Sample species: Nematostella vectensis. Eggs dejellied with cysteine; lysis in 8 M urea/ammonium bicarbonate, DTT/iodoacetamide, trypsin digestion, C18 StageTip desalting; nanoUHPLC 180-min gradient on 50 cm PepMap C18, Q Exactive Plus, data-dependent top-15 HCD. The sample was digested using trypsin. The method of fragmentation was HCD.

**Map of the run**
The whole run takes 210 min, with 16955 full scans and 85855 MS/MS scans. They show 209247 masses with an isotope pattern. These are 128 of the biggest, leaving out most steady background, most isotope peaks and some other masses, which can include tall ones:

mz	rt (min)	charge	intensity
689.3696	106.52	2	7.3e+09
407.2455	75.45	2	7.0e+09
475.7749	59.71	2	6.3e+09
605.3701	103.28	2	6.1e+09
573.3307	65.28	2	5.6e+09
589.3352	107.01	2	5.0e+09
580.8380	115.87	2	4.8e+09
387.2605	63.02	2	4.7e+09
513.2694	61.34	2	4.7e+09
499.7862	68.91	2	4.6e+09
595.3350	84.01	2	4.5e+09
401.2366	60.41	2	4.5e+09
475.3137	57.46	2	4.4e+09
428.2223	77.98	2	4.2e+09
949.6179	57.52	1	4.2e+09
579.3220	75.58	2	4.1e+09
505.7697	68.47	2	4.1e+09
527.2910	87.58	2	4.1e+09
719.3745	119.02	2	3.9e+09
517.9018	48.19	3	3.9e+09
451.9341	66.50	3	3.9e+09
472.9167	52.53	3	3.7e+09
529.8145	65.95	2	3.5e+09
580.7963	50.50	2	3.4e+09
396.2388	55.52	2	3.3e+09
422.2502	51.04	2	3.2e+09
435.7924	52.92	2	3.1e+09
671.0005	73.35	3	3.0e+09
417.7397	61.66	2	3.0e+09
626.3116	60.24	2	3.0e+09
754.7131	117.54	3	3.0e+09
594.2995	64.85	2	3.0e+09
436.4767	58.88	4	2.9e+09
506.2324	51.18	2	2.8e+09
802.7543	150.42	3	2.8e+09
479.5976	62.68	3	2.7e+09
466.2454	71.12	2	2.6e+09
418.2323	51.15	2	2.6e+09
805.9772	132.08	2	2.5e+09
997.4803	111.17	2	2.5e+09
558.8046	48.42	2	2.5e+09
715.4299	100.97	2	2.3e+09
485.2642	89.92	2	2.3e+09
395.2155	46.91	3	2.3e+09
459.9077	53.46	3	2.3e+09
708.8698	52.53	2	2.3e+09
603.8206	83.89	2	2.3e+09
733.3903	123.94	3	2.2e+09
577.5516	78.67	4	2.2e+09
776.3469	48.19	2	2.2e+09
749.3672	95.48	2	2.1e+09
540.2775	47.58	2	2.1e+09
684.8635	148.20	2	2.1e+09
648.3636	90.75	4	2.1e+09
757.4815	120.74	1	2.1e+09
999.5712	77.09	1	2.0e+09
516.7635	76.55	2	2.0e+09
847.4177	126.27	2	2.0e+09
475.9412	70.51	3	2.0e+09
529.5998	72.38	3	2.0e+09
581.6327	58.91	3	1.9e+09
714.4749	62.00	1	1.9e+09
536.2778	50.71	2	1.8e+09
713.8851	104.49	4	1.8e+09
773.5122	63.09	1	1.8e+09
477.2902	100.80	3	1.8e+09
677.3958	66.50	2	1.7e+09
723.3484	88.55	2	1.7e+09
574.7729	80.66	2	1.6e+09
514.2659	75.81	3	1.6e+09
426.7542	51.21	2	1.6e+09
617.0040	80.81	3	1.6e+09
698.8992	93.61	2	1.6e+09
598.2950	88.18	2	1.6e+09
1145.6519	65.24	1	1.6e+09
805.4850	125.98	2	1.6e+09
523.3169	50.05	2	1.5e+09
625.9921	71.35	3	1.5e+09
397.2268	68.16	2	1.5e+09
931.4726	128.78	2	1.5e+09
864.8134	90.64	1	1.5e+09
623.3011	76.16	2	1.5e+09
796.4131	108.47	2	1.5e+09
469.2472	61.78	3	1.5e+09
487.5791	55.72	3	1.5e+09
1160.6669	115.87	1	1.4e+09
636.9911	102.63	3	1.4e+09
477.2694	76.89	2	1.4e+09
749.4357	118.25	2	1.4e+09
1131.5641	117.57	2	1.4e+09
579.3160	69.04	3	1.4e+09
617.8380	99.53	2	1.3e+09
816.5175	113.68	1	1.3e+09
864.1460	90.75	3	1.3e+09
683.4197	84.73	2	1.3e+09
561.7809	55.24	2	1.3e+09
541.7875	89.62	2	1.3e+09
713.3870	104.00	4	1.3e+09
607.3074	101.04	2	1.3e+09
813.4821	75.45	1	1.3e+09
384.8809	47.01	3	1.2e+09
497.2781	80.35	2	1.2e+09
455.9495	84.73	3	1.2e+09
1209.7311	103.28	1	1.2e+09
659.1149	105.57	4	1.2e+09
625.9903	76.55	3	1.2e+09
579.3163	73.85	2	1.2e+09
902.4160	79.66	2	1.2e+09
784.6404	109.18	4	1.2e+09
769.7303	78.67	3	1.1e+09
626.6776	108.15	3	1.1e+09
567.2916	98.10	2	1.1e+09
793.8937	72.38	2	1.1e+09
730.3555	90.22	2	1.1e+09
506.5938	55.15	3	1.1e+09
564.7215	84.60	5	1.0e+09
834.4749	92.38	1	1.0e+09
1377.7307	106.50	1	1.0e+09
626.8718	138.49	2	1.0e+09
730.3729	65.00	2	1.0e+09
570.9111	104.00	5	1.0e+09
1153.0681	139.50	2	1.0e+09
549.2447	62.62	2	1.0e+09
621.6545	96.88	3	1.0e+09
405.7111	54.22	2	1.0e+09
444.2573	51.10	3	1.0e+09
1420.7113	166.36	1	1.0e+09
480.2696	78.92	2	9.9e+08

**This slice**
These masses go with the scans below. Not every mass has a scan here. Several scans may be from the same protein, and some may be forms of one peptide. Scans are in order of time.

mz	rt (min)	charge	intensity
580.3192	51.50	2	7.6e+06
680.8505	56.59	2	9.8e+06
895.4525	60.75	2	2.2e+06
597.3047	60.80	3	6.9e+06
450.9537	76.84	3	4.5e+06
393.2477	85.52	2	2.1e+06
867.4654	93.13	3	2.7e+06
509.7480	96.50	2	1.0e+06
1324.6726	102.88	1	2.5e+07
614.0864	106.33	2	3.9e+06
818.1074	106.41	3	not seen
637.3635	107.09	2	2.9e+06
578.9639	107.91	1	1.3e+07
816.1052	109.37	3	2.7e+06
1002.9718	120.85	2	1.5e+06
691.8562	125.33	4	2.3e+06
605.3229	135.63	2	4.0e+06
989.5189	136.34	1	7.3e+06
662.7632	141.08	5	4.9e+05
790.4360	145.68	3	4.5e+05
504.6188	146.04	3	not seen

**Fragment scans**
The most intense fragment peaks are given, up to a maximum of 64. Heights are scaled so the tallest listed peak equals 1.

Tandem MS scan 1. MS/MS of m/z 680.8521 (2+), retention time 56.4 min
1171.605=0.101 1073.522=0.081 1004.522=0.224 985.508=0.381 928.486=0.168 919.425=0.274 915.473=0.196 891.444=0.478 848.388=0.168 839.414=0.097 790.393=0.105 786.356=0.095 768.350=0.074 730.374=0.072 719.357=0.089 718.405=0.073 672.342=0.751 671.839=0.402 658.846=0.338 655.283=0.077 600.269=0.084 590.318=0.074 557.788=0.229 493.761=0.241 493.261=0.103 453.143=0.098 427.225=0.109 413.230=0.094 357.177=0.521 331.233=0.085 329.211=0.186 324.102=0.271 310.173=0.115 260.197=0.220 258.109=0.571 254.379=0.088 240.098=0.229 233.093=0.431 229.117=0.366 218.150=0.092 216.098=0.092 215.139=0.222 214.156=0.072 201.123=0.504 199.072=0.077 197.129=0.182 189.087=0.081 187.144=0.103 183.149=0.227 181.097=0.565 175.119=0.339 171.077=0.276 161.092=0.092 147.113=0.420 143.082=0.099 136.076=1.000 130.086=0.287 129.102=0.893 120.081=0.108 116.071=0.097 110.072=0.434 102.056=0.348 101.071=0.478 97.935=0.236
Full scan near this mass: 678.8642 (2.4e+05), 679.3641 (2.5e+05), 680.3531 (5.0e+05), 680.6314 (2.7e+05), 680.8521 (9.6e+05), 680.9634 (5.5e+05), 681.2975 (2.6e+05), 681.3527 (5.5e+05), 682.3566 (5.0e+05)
Interpreted peaks:
m/z 147.11: y1 +K
m/z 260.20: y2 +L
m/z 590.32: y5 +NTD
m/z 719.36: y6 +E
m/z 790.39: y7 +A
m/z 891.44: y8 +T
m/z 1004.52: y9 +L
m/z 229.12: b2 +VE
m/z 357.18: b3 +Q
m/z 129.10: y1-H2O
m/z 130.09: y1-NH3
m/z 493.76: y9-H2O²⁺
m/z 557.79: y10-H2O²⁺
m/z 201.12: a2
m/z 671.84: p-H2O²⁺
m/z 672.34: p-NH3²⁺
m/z 101.07: Imm-Q
m/z 102.06: Imm-E
Candidate: VEQLTAENTDLK (prob. 0.99)

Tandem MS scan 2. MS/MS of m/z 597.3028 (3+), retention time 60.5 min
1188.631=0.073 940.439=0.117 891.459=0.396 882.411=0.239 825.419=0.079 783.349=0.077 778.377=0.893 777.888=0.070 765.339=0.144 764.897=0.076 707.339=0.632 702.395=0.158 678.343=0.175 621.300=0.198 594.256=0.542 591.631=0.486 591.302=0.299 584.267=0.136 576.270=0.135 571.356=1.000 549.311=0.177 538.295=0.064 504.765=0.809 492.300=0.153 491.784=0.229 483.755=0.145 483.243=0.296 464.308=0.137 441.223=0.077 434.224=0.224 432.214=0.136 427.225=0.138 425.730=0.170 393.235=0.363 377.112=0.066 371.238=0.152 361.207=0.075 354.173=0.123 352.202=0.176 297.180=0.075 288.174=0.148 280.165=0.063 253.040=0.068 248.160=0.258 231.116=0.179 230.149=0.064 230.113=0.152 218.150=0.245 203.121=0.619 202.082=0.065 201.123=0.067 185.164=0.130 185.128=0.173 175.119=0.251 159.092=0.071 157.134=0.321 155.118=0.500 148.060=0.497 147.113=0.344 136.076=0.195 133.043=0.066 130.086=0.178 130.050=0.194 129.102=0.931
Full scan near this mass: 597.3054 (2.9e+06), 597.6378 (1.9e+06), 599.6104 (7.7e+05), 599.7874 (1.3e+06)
Interpreted peaks:
m/z 147.11: y1 +K
m/z 248.16: y2 +T
m/z 549.31: y5 +MAV
m/z 678.34: y6 +E
m/z 825.42: y7 +F
m/z 940.44: y8 +D
m/z 393.24: b3 +RVH
m/z 492.30: b4 +V
m/z 297.18: b5²⁺ +T
m/z 361.21: b6²⁺ +Q
m/z 425.73: b7²⁺ +E
m/z 483.24: b8²⁺ +D
m/z 621.30: b10²⁺ +FE
m/z 129.10: y1-H2O
m/z 130.09: y1-NH3
m/z 230.15: y2-H2O
m/z 201.12: y4-NH3²⁺
m/z 288.17: b5-H2O²⁺
m/z 352.20: b6-H2O²⁺
m/z 464.31: a4
m/z 591.30: p-H2O³⁺
m/z 591.63: p-NH3³⁺
Candidate: RVHVTQEDFEMAVTK (prob. 0.99)

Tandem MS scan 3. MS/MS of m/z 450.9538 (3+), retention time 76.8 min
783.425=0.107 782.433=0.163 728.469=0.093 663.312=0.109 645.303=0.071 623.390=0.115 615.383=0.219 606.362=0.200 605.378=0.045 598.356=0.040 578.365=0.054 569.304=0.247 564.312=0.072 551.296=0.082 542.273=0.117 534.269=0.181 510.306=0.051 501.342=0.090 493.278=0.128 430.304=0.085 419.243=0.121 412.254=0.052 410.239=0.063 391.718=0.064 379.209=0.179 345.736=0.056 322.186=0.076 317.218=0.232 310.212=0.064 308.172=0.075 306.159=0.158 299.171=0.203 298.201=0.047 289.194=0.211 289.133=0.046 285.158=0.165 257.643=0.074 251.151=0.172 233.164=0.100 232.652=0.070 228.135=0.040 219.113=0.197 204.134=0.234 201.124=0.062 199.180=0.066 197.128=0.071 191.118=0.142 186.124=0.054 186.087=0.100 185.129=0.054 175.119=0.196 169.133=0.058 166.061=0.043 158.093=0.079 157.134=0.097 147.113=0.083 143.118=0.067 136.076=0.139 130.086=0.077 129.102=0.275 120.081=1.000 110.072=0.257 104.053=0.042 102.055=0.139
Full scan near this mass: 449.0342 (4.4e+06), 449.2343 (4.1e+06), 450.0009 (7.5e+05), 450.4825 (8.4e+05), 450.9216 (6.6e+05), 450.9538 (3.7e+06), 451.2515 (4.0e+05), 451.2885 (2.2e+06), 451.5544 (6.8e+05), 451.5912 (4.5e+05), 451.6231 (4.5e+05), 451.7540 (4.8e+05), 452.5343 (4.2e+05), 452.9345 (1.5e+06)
Interpreted peaks:
m/z 147.11: y1 +K
m/z 204.13: y2 +G
m/z 317.22: y3 +I
m/z 430.30: y4 +L
m/z 501.34: y5 +A
m/z 615.38: y6 +N
m/z 728.47: y7 +I
m/z 186.09: b2 +QG
m/z 510.31: b5 +KPV
m/z 623.39: b6 +L
m/z 129.10: y1-H2O
m/z 130.09: y1-NH3
m/z 186.12: y2-H2O
m/z 598.36: y6-NH3
m/z 493.28: b5-NH3
m/z 605.38: b6-H2O
m/z 606.36: b6-NH3
m/z 158.09: a2
m/z 299.17: internal INA
m/z 310.21: internal PVL
m/z 412.25: internal LINA
Candidate: QGKPVLINALIGK (prob. 0.99)

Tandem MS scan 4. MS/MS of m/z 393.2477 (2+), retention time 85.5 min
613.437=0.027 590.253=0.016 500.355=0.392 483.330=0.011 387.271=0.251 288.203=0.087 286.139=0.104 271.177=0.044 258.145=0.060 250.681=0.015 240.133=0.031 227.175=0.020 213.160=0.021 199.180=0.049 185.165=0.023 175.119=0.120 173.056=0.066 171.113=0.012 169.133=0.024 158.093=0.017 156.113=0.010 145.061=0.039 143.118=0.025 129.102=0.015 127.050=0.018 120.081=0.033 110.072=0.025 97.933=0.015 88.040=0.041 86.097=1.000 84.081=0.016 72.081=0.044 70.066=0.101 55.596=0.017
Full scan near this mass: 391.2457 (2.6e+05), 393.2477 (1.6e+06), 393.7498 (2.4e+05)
Interpreted peaks:
m/z 175.12: y1 +R
m/z 288.20: y2 +L
m/z 387.27: y3 +V
m/z 500.36: y4 +L
m/z 250.68: y4²⁺
m/z 613.44: y5 +L
m/z 173.06: b2 +DG
m/z 286.14: b3 +L
m/z 158.09: y1-NH3
m/z 271.18: y2-NH3
m/z 483.33: y4-NH3
m/z 88.04: a1
m/z 145.06: a2
m/z 258.15: a3
m/z 143.12: internal GL-CO
m/z 171.11: internal GL
m/z 185.17: internal LV-CO
m/z 199.18: internal LL-CO
m/z 213.16: internal LV
m/z 227.18: internal LL
m/z 72.08: Imm-V
m/z 86.10: Imm-L/I
Candidate: DGLLVLR (prob. 0.99)

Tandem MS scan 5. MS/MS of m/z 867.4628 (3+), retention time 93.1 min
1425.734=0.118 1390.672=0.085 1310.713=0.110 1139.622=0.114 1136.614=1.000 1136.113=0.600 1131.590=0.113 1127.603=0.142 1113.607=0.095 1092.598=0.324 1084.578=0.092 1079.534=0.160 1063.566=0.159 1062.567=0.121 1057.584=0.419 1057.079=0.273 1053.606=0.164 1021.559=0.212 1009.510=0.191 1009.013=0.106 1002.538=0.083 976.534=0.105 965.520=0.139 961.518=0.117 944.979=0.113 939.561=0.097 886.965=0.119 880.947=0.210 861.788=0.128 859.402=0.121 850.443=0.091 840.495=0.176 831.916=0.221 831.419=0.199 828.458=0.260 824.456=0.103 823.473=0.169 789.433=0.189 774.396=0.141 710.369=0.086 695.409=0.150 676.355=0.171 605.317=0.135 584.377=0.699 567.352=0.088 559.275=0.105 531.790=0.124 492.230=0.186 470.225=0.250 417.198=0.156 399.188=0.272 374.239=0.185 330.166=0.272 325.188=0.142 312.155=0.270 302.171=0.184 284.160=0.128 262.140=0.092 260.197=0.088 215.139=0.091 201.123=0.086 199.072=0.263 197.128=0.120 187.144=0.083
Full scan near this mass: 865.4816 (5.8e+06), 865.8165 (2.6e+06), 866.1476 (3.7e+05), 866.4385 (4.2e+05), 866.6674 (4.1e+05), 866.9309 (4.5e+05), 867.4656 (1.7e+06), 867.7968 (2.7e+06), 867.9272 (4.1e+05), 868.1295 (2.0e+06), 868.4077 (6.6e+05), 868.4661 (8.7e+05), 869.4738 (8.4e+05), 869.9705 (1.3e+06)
Interpreted peaks:
m/z 260.20: y2 +LK
m/z 374.24: y3 +N
m/z 584.38: y5 +PL
m/z 840.50: y7 +QQ
m/z 939.56: y8 +V
m/z 1053.61: y9 +N
m/z 1310.71: y11 +QE
m/z 1425.73: y12 +D
m/z 886.97: y15²⁺ +PHI
m/z 1021.56: y17²⁺ +IR
m/z 1057.08: y18²⁺ +A
m/z 1092.60: y19²⁺ +A
m/z 1136.11: y20²⁺ +S
m/z 824.46: y22³⁺ +SL
m/z 330.17: b3 +[Acetyl]-SSL
m/z 417.20: b4 +S
m/z 559.28: b6 +AA
m/z 828.46: b8 +IR
m/z 1062.57: b10 +PH
m/z 531.79: b10²⁺
m/z 774.40: b14²⁺
m/z 831.42: b15²⁺ +N
m/z 880.95: b16²⁺ +V
m/z 944.98: b17²⁺ +Q
m/z 1009.01: b18²⁺ +Q
m/z 567.35: y5-NH3
m/z 695.41: y6-NH3
m/z 823.47: y7-NH3
m/z 1127.60: y20-NH3²⁺
m/z 199.07: b2-H2O
m/z 312.16: b3-H2O
m/z 399.19: b4-H2O
m/z 470.23: b5-H2O
m/z 302.17: a3
m/z 861.79: p-NH3³⁺
m/z 201.12: internal SL
m/z 325.19: internal PLN
m/z 831.92: b15²⁺+i
m/z 1009.51: b18²⁺+i
m/z 1057.58: y18²⁺+i
m/z 1063.57: b10+i
m/z 1136.61: y20²⁺+i
Candidate: [Acetyl]-SSLSAAIRPHIDQENVQQPLNLK (prob. 0.99)

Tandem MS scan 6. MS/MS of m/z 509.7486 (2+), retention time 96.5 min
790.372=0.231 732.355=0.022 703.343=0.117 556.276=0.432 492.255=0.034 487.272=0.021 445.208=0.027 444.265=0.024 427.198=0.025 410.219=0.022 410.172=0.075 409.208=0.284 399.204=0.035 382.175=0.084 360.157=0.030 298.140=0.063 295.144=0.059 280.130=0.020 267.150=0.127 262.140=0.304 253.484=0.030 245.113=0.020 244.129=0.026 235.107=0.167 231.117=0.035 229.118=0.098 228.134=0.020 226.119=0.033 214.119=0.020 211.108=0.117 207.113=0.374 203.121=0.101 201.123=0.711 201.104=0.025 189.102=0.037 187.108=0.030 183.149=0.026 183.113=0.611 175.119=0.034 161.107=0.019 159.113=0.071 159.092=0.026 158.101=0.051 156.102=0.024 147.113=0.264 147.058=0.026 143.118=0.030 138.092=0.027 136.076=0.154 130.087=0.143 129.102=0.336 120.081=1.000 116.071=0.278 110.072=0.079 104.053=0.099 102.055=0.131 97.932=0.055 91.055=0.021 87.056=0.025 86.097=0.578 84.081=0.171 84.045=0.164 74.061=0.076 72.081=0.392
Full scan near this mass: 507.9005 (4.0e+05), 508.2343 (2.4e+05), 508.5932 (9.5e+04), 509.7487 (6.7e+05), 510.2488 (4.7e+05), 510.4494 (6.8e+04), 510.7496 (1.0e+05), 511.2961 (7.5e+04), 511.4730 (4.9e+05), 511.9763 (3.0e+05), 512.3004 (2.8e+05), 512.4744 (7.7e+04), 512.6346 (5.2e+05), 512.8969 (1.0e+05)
Interpreted peaks:
m/z 147.11: y1 +K
m/z 262.14: y2 +D
m/z 409.21: y3 +F
m/z 556.28: y4 +F
m/z 703.34: y5 +F
m/z 790.37: y6 +S
m/z 229.12: b2 +EV
m/z 129.10: y1-H2O
m/z 130.09: y1-NH3
m/z 244.13: y2-H2O
m/z 245.11: y2-NH3
m/z 211.11: b2-H2O
m/z 298.14: b3-H2O
m/z 445.21: b4-H2O
m/z 102.06: a1
m/z 201.12: a2
m/z 159.11: internal VS-CO
m/z 187.11: internal VS
m/z 207.11: internal SF-CO
m/z 235.11: internal SF
m/z 267.15: internal FF-CO
m/z 295.14: internal FF
m/z 382.18: internal SFF
m/z 410.17: internal FFD
m/z 72.08: Imm-V
m/z 84.05: Imm-E-H2O
m/z 84.08: Imm-K-NH3
m/z 120.08: Imm-F
Candidate: EVSFFFDK (prob. 0.99)

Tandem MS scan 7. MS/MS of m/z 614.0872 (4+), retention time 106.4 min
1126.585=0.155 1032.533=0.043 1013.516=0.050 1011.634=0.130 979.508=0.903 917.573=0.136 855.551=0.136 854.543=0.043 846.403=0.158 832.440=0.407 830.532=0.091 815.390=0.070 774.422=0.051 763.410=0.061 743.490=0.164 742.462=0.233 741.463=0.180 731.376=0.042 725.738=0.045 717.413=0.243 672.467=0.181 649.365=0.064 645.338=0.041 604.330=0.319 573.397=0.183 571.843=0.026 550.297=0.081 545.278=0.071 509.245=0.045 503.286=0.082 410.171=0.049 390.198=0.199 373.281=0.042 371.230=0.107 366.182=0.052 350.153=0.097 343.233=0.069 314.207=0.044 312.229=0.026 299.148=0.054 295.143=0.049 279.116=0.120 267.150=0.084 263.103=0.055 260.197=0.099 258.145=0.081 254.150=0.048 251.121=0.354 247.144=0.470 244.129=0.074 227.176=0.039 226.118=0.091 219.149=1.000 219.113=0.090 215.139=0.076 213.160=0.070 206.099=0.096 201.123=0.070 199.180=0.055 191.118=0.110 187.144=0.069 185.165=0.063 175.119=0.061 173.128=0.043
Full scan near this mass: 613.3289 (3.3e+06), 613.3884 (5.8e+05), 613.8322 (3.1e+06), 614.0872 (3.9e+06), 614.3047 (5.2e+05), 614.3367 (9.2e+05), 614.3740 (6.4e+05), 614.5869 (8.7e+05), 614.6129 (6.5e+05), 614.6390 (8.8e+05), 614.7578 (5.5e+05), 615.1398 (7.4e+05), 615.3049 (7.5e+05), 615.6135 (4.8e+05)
Interpreted peaks:
m/z 260.20: y2 +LK
m/z 373.28: y3 +I
m/z 187.14: y3²⁺
m/z 573.40: y5 +SL
m/z 672.47: y6 +V
m/z 830.53: y8 +SA
m/z 917.57: y9 +S
m/z 571.84: y11²⁺ +PQ
m/z 774.42: y21³⁺
m/z 279.12: b2 +MF
m/z 350.15: b3 +A
m/z 846.40: b15-H2O²⁺
m/z 251.12: a2
m/z 258.15: internal SAV
m/z 314.21: internal SLI
m/z 366.18: internal FAF
m/z 371.23: internal AVSL
Candidate: MFAFVDKDKDLPQSSAVSLILK at M+1 (prob. 0.99)

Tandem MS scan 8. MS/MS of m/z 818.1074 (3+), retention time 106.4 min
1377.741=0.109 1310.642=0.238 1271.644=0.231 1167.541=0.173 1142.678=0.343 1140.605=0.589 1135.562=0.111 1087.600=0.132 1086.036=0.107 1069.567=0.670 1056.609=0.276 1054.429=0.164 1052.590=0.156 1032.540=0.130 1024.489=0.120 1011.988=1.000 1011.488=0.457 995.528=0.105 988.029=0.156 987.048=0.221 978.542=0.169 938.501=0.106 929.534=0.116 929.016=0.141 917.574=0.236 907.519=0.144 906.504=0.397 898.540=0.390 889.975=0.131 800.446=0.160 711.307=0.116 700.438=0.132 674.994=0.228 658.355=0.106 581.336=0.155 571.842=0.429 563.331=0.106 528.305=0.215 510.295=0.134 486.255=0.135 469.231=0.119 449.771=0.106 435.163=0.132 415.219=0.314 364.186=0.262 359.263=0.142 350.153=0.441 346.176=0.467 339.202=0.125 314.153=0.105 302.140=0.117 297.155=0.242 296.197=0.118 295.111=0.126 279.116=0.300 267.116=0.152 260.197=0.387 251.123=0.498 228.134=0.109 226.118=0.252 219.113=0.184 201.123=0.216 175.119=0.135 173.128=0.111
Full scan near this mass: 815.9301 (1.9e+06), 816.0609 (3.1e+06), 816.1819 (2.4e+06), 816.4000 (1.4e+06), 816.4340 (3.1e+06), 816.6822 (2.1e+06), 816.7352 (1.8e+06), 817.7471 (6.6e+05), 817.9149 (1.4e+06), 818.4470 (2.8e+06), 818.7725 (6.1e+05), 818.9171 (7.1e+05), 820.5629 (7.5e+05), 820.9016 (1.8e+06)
Interpreted peaks:
m/z 260.20: y2 +LK
m/z 917.57: y9
m/z 1142.68: y11 +PQ
m/z 571.84: y11²⁺
m/z 929.02: y17²⁺
m/z 978.54: y18²⁺ +V
m/z 1087.60: y20²⁺ +AF
m/z 279.12: b2 +MF
m/z 350.15: b3 +A
m/z 1310.64: b11
m/z 563.33: y11-NH3²⁺
m/z 251.12: a2
m/z 339.20: internal LPQ
Candidate: MFAFVDKDKDLPQSSAVSLILK (prob. 0.90)

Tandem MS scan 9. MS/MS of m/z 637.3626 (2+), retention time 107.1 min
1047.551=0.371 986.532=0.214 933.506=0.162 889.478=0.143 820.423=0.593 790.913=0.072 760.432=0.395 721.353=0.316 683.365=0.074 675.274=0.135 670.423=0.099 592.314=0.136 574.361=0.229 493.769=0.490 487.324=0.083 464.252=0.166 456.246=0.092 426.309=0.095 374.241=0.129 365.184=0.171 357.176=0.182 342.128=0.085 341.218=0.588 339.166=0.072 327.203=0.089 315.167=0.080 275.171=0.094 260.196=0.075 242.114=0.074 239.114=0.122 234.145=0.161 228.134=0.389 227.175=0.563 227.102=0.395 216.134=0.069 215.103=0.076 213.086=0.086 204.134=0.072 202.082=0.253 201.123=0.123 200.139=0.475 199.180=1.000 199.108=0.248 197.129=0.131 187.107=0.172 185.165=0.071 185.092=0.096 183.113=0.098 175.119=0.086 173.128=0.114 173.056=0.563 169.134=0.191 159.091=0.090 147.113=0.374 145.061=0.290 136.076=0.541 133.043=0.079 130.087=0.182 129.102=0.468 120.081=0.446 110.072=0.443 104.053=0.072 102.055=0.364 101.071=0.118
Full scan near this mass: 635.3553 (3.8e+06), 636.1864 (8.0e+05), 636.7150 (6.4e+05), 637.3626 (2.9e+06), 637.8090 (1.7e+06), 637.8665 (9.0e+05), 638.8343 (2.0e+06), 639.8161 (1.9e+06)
Interpreted peaks:
m/z 147.11: y1 +K
m/z 234.15: y2 +S
m/z 365.18: y3 +M
m/z 464.25: y4 +V
m/z 592.31: y5 +Q
m/z 721.35: y6 +E
m/z 820.42: y7 +V
m/z 933.51: y8 +I
m/z 1047.55: y9 +N
m/z 227.18: b2 +LL
m/z 341.22: b3 +N
m/z 129.10: y1-H2O
m/z 130.09: y1-NH3
m/z 216.13: y2-H2O
m/z 199.18: a2
m/z 327.20: internal NIV
m/z 339.17: internal VEQ-H2O
m/z 357.18: internal VEQ
m/z 456.25: internal NIVE
m/z 101.07: Imm-Q
m/z 102.06: Imm-E
m/z 104.05: Imm-M
Candidate: LLNIVEQVMSK (prob. 0.99)

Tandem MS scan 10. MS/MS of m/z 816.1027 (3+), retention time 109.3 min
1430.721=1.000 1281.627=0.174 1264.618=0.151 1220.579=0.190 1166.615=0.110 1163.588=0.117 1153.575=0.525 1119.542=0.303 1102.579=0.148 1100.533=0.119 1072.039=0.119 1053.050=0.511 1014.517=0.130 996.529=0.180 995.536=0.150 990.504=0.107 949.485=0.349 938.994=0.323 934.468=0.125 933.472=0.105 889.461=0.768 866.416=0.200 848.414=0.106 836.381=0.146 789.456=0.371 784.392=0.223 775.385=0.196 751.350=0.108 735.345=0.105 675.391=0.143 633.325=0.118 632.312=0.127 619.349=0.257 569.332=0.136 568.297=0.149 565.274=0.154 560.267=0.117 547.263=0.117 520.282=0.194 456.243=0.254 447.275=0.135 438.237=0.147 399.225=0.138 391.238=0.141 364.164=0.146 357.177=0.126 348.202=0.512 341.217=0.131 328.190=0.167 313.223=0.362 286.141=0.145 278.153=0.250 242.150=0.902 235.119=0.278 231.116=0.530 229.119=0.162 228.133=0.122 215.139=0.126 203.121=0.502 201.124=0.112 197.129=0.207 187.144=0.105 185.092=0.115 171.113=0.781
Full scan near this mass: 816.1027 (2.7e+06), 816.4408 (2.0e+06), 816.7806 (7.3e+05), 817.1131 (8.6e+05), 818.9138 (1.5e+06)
Interpreted peaks:
m/z 364.16: y3 +C[Carbamidomethyl]GK
m/z 836.38: y7
m/z 1119.54: y10 +PSV
m/z 560.27: y10²⁺
m/z 1220.58: y11 +T
m/z 1430.72: y13 +PI
m/z 784.39: y14²⁺ +H
m/z 889.46: y16²⁺ +PL
m/z 938.99: y17²⁺ +V
m/z 995.54: y18²⁺ +L
m/z 1053.05: y19²⁺ +D
m/z 1102.58: y20²⁺ +V
m/z 1166.62: y22²⁺ +GA
m/z 171.11: b2 +LG
m/z 242.15: b3 +A
m/z 341.22: b4 +V
m/z 456.24: b5 +D
m/z 569.33: b6 +L
m/z 775.39: y14-H2O²⁺
m/z 438.24: b5-H2O
m/z 313.22: a4
m/z 185.09: internal PS
m/z 187.14: internal IT-CO
m/z 197.13: internal VP
m/z 201.12: internal VT
m/z 215.14: internal IT
m/z 228.13: internal GAV
m/z 229.12: internal DL
m/z 235.12: internal HP
m/z 286.14: internal AVD
m/z 348.20: internal PLH
m/z 399.23: internal AVDL
Candidate: LGAVDLVPLHPITPSVTLEEC[Carbamidomethyl]GK at M+1 (prob. 0.99)

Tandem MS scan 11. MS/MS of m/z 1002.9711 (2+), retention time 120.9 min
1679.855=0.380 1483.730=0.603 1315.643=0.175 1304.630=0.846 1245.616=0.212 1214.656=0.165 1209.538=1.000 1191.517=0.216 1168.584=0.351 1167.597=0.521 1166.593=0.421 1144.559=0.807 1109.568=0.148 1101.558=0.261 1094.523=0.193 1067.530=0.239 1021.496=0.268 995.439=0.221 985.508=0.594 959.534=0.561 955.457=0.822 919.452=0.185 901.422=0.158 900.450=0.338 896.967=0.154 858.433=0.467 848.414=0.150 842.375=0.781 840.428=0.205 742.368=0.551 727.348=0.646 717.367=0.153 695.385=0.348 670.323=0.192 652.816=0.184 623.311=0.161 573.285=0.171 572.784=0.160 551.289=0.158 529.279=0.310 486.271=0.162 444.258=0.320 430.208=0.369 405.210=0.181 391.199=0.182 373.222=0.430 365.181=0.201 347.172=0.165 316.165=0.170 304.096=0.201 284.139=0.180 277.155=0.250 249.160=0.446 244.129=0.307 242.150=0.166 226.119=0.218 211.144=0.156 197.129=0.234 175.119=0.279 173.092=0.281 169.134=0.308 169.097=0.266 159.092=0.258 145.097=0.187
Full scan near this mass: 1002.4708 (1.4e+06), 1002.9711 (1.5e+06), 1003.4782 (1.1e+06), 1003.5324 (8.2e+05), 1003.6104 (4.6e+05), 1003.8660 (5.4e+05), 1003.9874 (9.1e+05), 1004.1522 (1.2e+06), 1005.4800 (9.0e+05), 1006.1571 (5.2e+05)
Interpreted peaks:
m/z 175.12: y1 +R
m/z 373.22: y3 +TP
m/z 695.39: y7
m/z 1109.57: y10 +WDI
m/z 1166.59: y11 +G
m/z 304.10: b3 +GDM
m/z 717.37: y14-H2O²⁺
m/z 159.09: Imm-W
m/z 1167.60: y11+i
Candidate: GDMTFDGIGWDIGPAPTPR at M+2 (prob. 0.60); else anything else (prob. 0.40)

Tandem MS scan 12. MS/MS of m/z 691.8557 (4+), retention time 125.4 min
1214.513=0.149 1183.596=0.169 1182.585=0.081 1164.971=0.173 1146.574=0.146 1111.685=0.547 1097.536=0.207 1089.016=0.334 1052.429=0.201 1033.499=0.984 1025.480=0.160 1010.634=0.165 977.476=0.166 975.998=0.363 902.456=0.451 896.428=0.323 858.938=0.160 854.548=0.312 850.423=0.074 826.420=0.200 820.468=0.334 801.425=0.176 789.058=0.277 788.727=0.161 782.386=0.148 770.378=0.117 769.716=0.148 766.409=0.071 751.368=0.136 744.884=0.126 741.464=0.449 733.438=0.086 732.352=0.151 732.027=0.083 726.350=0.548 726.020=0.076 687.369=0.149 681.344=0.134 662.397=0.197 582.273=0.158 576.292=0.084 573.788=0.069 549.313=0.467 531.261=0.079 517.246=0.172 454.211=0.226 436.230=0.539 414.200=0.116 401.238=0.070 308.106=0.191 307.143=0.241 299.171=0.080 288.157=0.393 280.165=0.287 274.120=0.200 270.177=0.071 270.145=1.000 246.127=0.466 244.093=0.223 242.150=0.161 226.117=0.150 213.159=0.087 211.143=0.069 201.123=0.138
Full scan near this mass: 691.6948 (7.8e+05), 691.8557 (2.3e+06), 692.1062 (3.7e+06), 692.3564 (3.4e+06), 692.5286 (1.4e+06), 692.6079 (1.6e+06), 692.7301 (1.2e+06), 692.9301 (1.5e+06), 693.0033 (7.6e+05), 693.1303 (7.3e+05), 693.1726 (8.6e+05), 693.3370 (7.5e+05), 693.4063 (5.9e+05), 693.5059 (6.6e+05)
Interpreted peaks:
m/z 307.14: y2 +C[Carbamidomethyl]K
m/z 454.21: y3 +F
m/z 582.27: y4 +Q
m/z 681.34: y5 +V
m/z 782.39: y6 +T
m/z 896.43: y7 +N
m/z 1033.50: y8 +H
m/z 517.25: y8²⁺
m/z 1146.57: y9 +I
m/z 573.79: y9²⁺
m/z 687.37: y11²⁺ +KV
m/z 744.88: y12²⁺ +D
m/z 801.43: y13²⁺ +I
m/z 858.94: y14²⁺ +D
m/z 902.46: y15²⁺ +S
m/z 976.00: y16²⁺ +F
m/z 1097.54: y18²⁺ +QD
m/z 732.03: y18³⁺
m/z 769.72: y19³⁺ +L
m/z 1182.59: y20²⁺ +G
m/z 788.73: y20³⁺
m/z 826.42: y21³⁺ +L
m/z 288.16: b3 +TSV
m/z 401.24: b4 +L
m/z 850.42: y14-NH3²⁺
m/z 1089.02: y18-NH3²⁺
m/z 270.15: b3-H2O
m/z 201.12: internal TV
m/z 213.16: internal VL
m/z 242.15: internal LQ
m/z 244.09: internal QD
m/z 299.17: internal GLQ
m/z 414.20: internal GLQD
m/z 789.06: y20³⁺+i
Candidate: TSVLGLQDFSDIDKVIHNTVQFC[Carbamidomethyl]K (prob. 0.99)
Probable second peptide in the scan: FC[Carbamidomethyl]APSDHC[Carbamidomethyl]PIMDKDWENPAGVPISAILFGGR, charge 5, m/z 692.33; its peaks: b2 308.11, y4 436.23, y5 549.31, y6 662.40, y7 733.44, y8 820.47

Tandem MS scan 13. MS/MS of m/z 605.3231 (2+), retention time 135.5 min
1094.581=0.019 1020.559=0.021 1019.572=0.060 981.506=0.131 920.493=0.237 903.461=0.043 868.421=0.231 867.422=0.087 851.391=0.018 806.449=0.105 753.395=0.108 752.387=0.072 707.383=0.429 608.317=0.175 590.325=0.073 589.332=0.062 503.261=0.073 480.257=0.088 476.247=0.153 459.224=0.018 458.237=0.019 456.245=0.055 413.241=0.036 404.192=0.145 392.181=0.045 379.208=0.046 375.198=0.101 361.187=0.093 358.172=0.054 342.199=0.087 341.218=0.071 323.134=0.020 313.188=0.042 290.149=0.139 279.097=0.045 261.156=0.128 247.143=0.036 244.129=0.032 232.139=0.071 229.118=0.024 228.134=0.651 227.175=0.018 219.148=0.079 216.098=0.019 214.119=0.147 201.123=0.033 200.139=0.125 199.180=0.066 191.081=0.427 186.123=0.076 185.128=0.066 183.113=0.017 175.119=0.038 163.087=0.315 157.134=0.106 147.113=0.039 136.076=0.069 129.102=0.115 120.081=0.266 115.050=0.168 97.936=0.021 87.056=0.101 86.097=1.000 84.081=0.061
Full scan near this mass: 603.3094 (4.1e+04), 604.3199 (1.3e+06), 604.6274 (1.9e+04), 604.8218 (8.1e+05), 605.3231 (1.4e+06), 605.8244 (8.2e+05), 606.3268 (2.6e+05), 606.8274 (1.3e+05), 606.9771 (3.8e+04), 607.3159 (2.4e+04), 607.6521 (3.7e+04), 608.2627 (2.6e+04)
Interpreted peaks:
m/z 175.12: y1 +R
m/z 232.14: y2 +G
m/z 379.21: y3 +F
m/z 480.26: y4 +T
m/z 608.32: y5 +Q
m/z 707.38: y6 +V
m/z 806.45: y7 +V
m/z 920.49: y8 +N
m/z 1019.57: y9 +V
m/z 191.08: b1 +[Carbamyl]-F
m/z 290.15: b2 +V
m/z 404.19: b3 +N
m/z 503.26: b4 +V
m/z 903.46: y8-NH3
m/z 163.09: a1
m/z 313.19: internal VNV
m/z 476.25: internal VQTF
m/z 87.06: Imm-N
m/z 120.08: Imm-F
Candidate: [Carbamyl]-FVNVVQTFGR (prob. 0.90)

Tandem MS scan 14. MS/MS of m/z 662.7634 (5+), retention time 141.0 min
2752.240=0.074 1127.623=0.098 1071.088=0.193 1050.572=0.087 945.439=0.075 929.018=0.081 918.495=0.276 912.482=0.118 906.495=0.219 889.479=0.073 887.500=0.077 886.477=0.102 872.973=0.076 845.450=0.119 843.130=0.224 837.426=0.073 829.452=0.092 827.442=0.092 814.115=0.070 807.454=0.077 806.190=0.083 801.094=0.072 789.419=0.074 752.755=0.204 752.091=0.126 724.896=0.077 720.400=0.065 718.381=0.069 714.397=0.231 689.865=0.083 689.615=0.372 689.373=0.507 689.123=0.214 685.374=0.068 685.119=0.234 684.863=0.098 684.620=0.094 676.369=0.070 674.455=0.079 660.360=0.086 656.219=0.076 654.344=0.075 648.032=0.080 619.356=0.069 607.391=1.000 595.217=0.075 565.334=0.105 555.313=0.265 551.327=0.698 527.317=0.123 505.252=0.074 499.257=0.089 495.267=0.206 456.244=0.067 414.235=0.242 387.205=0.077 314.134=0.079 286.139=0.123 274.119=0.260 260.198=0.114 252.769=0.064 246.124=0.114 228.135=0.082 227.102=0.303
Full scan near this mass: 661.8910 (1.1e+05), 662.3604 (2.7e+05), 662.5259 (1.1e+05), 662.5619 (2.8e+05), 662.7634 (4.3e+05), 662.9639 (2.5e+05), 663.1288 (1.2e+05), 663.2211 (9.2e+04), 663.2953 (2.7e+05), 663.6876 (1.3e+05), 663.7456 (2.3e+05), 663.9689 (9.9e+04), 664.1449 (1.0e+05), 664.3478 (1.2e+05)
Interpreted peaks:
m/z 260.20: y2 +LK
m/z 565.33: y5 +AAY
m/z 807.45: y7 +EI
m/z 1050.57: y9 +DK
m/z 929.02: y15²⁺
m/z 1071.09: y18²⁺ +NGL
m/z 714.40: y18³⁺
m/z 1127.62: y19²⁺ +L
m/z 752.09: y19³⁺
m/z 814.12: y20³⁺ +W
m/z 843.13: y21³⁺ +S
m/z 918.50: y23³⁺ +PE
m/z 555.31: b6
m/z 906.50: b17-H2O²⁺
m/z 527.32: a6
m/z 286.14: internal DGL
m/z 314.13: internal PES
m/z 387.21: internal SWL
Candidate: LGVDGLPESWLNGLLHKEWLDKEIAAYLK at M+2 (prob. 0.90)

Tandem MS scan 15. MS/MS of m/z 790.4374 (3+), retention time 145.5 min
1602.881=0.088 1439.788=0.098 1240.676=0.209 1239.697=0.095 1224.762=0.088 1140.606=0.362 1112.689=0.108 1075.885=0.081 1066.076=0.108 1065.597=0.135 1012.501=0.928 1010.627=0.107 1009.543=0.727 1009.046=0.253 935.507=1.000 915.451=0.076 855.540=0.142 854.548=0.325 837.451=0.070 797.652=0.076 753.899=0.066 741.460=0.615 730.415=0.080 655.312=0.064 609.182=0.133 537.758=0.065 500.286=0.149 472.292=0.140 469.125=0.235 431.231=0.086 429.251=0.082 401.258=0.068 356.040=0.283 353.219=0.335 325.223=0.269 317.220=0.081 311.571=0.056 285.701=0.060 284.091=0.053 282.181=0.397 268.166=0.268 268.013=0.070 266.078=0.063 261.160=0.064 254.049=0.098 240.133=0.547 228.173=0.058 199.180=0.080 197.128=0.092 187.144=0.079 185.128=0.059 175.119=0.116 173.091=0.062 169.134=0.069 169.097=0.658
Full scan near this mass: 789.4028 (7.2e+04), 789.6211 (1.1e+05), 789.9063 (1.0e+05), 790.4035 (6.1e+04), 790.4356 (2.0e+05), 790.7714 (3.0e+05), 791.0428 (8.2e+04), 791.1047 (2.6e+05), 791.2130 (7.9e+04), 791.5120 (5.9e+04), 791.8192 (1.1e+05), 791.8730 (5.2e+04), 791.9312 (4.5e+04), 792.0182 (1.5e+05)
Interpreted peaks:
m/z 175.12: y1 +R
m/z 655.31: y5
m/z 915.45: y7 +FL
m/z 1012.50: y8 +P
m/z 1140.61: y9 +K
m/z 1439.79: y12 +SLV
m/z 1602.88: y13 +Y
m/z 837.45: y14²⁺ +A
m/z 935.51: y16²⁺ +PV
m/z 1009.05: y17²⁺ +F
m/z 1065.60: y18²⁺ +L
m/z 169.10: b2 +AP
m/z 240.13: b3 +A
m/z 353.22: b4 +L
m/z 500.29: b5 +F
m/z 325.22: a4
m/z 472.29: a5
m/z 169.13: internal PV-CO
m/z 185.13: internal AL
m/z 197.13: internal PV
m/z 228.17: internal VK
m/z 261.16: internal LF
m/z 268.17: internal PVA
m/z 282.18: internal PAL
m/z 429.25: internal PALF
m/z 431.23: internal PVAY
Candidate: APALFPVAYSLVKPFLSEYTR (prob. 0.99)

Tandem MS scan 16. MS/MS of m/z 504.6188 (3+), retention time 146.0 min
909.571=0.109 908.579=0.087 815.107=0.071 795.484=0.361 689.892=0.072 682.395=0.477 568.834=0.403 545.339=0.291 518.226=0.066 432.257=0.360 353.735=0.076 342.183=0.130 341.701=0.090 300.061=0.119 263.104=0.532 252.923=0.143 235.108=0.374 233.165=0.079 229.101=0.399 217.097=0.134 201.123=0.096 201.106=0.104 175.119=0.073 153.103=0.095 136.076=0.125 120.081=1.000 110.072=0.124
Interpreted peaks:
m/z 175.12: y1 +R
m/z 432.26: y4 +LSG
m/z 545.34: y5 +I
m/z 682.40: y6 +H
m/z 341.70: y6²⁺
m/z 795.48: y7 +L
m/z 908.58: y8 +I
m/z 568.83: y10²⁺ +PM
m/z 263.10: b2 +FD
m/z 235.11: a2
m/z 201.11: internal PM-CO
m/z 201.12: internal LS
m/z 229.10: internal PM
m/z 342.18: internal LPM
m/z 110.07: Imm-H
m/z 120.08: Imm-F
Candidate: FDLPMILHILSGR (prob. 0.99)

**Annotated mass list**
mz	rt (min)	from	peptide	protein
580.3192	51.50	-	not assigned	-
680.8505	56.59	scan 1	VEQLTAENTDLK	c-Myc-binding protein (A7S2N6)
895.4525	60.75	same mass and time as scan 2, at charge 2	RVHVTQEDFEMAVTK	26S proteasome regulatory subunit 8 (A7RGH4)
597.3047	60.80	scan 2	RVHVTQEDFEMAVTK	26S proteasome regulatory subunit 8 (A7RGH4)
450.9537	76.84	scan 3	QGKPVLINALIGK	2-hydroxyacyl-CoA lyase 2 (A7STP8)
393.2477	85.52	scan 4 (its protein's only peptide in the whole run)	DGLLVLR	5'-nucleotidase (A7S7S9) (rests on one peptide)
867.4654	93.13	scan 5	[Acetyl]-SSLSAAIRPHIDQENVQQPLNLK	Securin (A7RS36)
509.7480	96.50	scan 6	EVSFFFDK	DM10 domain-containing protein (A7SP47)
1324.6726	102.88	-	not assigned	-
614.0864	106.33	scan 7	MFAFVDKDKDLPQSSAVSLILK at M+1	Securin (A7RS36)
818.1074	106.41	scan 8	MFAFVDKDKDLPQSSAVSLILK	Securin (A7RS36)
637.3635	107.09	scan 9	LLNIVEQVMSK	2-hydroxyacyl-CoA lyase 2 (A7STP8)
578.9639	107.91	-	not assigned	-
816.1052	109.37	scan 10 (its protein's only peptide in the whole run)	LGAVDLVPLHPITPSVTLEEC[Carbamidomethyl]GK at M+1	glutamate formimidoyltransferase (A7RUE4) (rests on one peptide)
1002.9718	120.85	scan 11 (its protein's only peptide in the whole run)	GDMTFDGIGWDIGPAPTPR at M+2 (uncertain)	glutamate formimidoyltransferase (A7RUE4), if the peptide is right (rests on one peptide)
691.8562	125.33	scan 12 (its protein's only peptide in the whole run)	TSVLGLQDFSDIDKVIHNTVQFC[Carbamidomethyl]K	ADP-ribosylglycohydrolase (A7S8N1) (rests on one peptide)
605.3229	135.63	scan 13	[Carbamyl]-FVNVVQTFGR	Ubiquitin-like domain-containing protein (A7SSR0)
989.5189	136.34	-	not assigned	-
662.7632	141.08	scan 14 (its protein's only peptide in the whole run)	LGVDGLPESWLNGLLHKEWLDKEIAAYLK at M+2	ADP-ribosylglycohydrolase (A7S8N1) (rests on one peptide)
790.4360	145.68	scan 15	APALFPVAYSLVKPFLSEYTR	SEC14-like protein 2 (A7SAF0)
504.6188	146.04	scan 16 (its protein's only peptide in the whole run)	FDLPMILHILSGR	Uncharacterized protein (A7S5J8) (rests on one peptide)

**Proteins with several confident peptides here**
- Scans 3 and 9: 2 peptides of 2-hydroxyacyl-CoA lyase 2 (NEMVEDRAFT_v1g131401, A7STP8). These scans cover residues 405-415 and 565-577 of its 587 residues.
- Scans 5, 7 and 8: 2 peptides of Securin (NEMVEDRAFT_v1g240312, A7RS36). These scans cover residues 2-24 and 143-164 of its 243 residues.
- Scans 12 and 14: 2 peptides of ADP-ribosylglycohydrolase (NEMVEDRAFT_v1g243600, A7S8N1). These scans cover residues 3-26 and 149-177 of its 185 residues.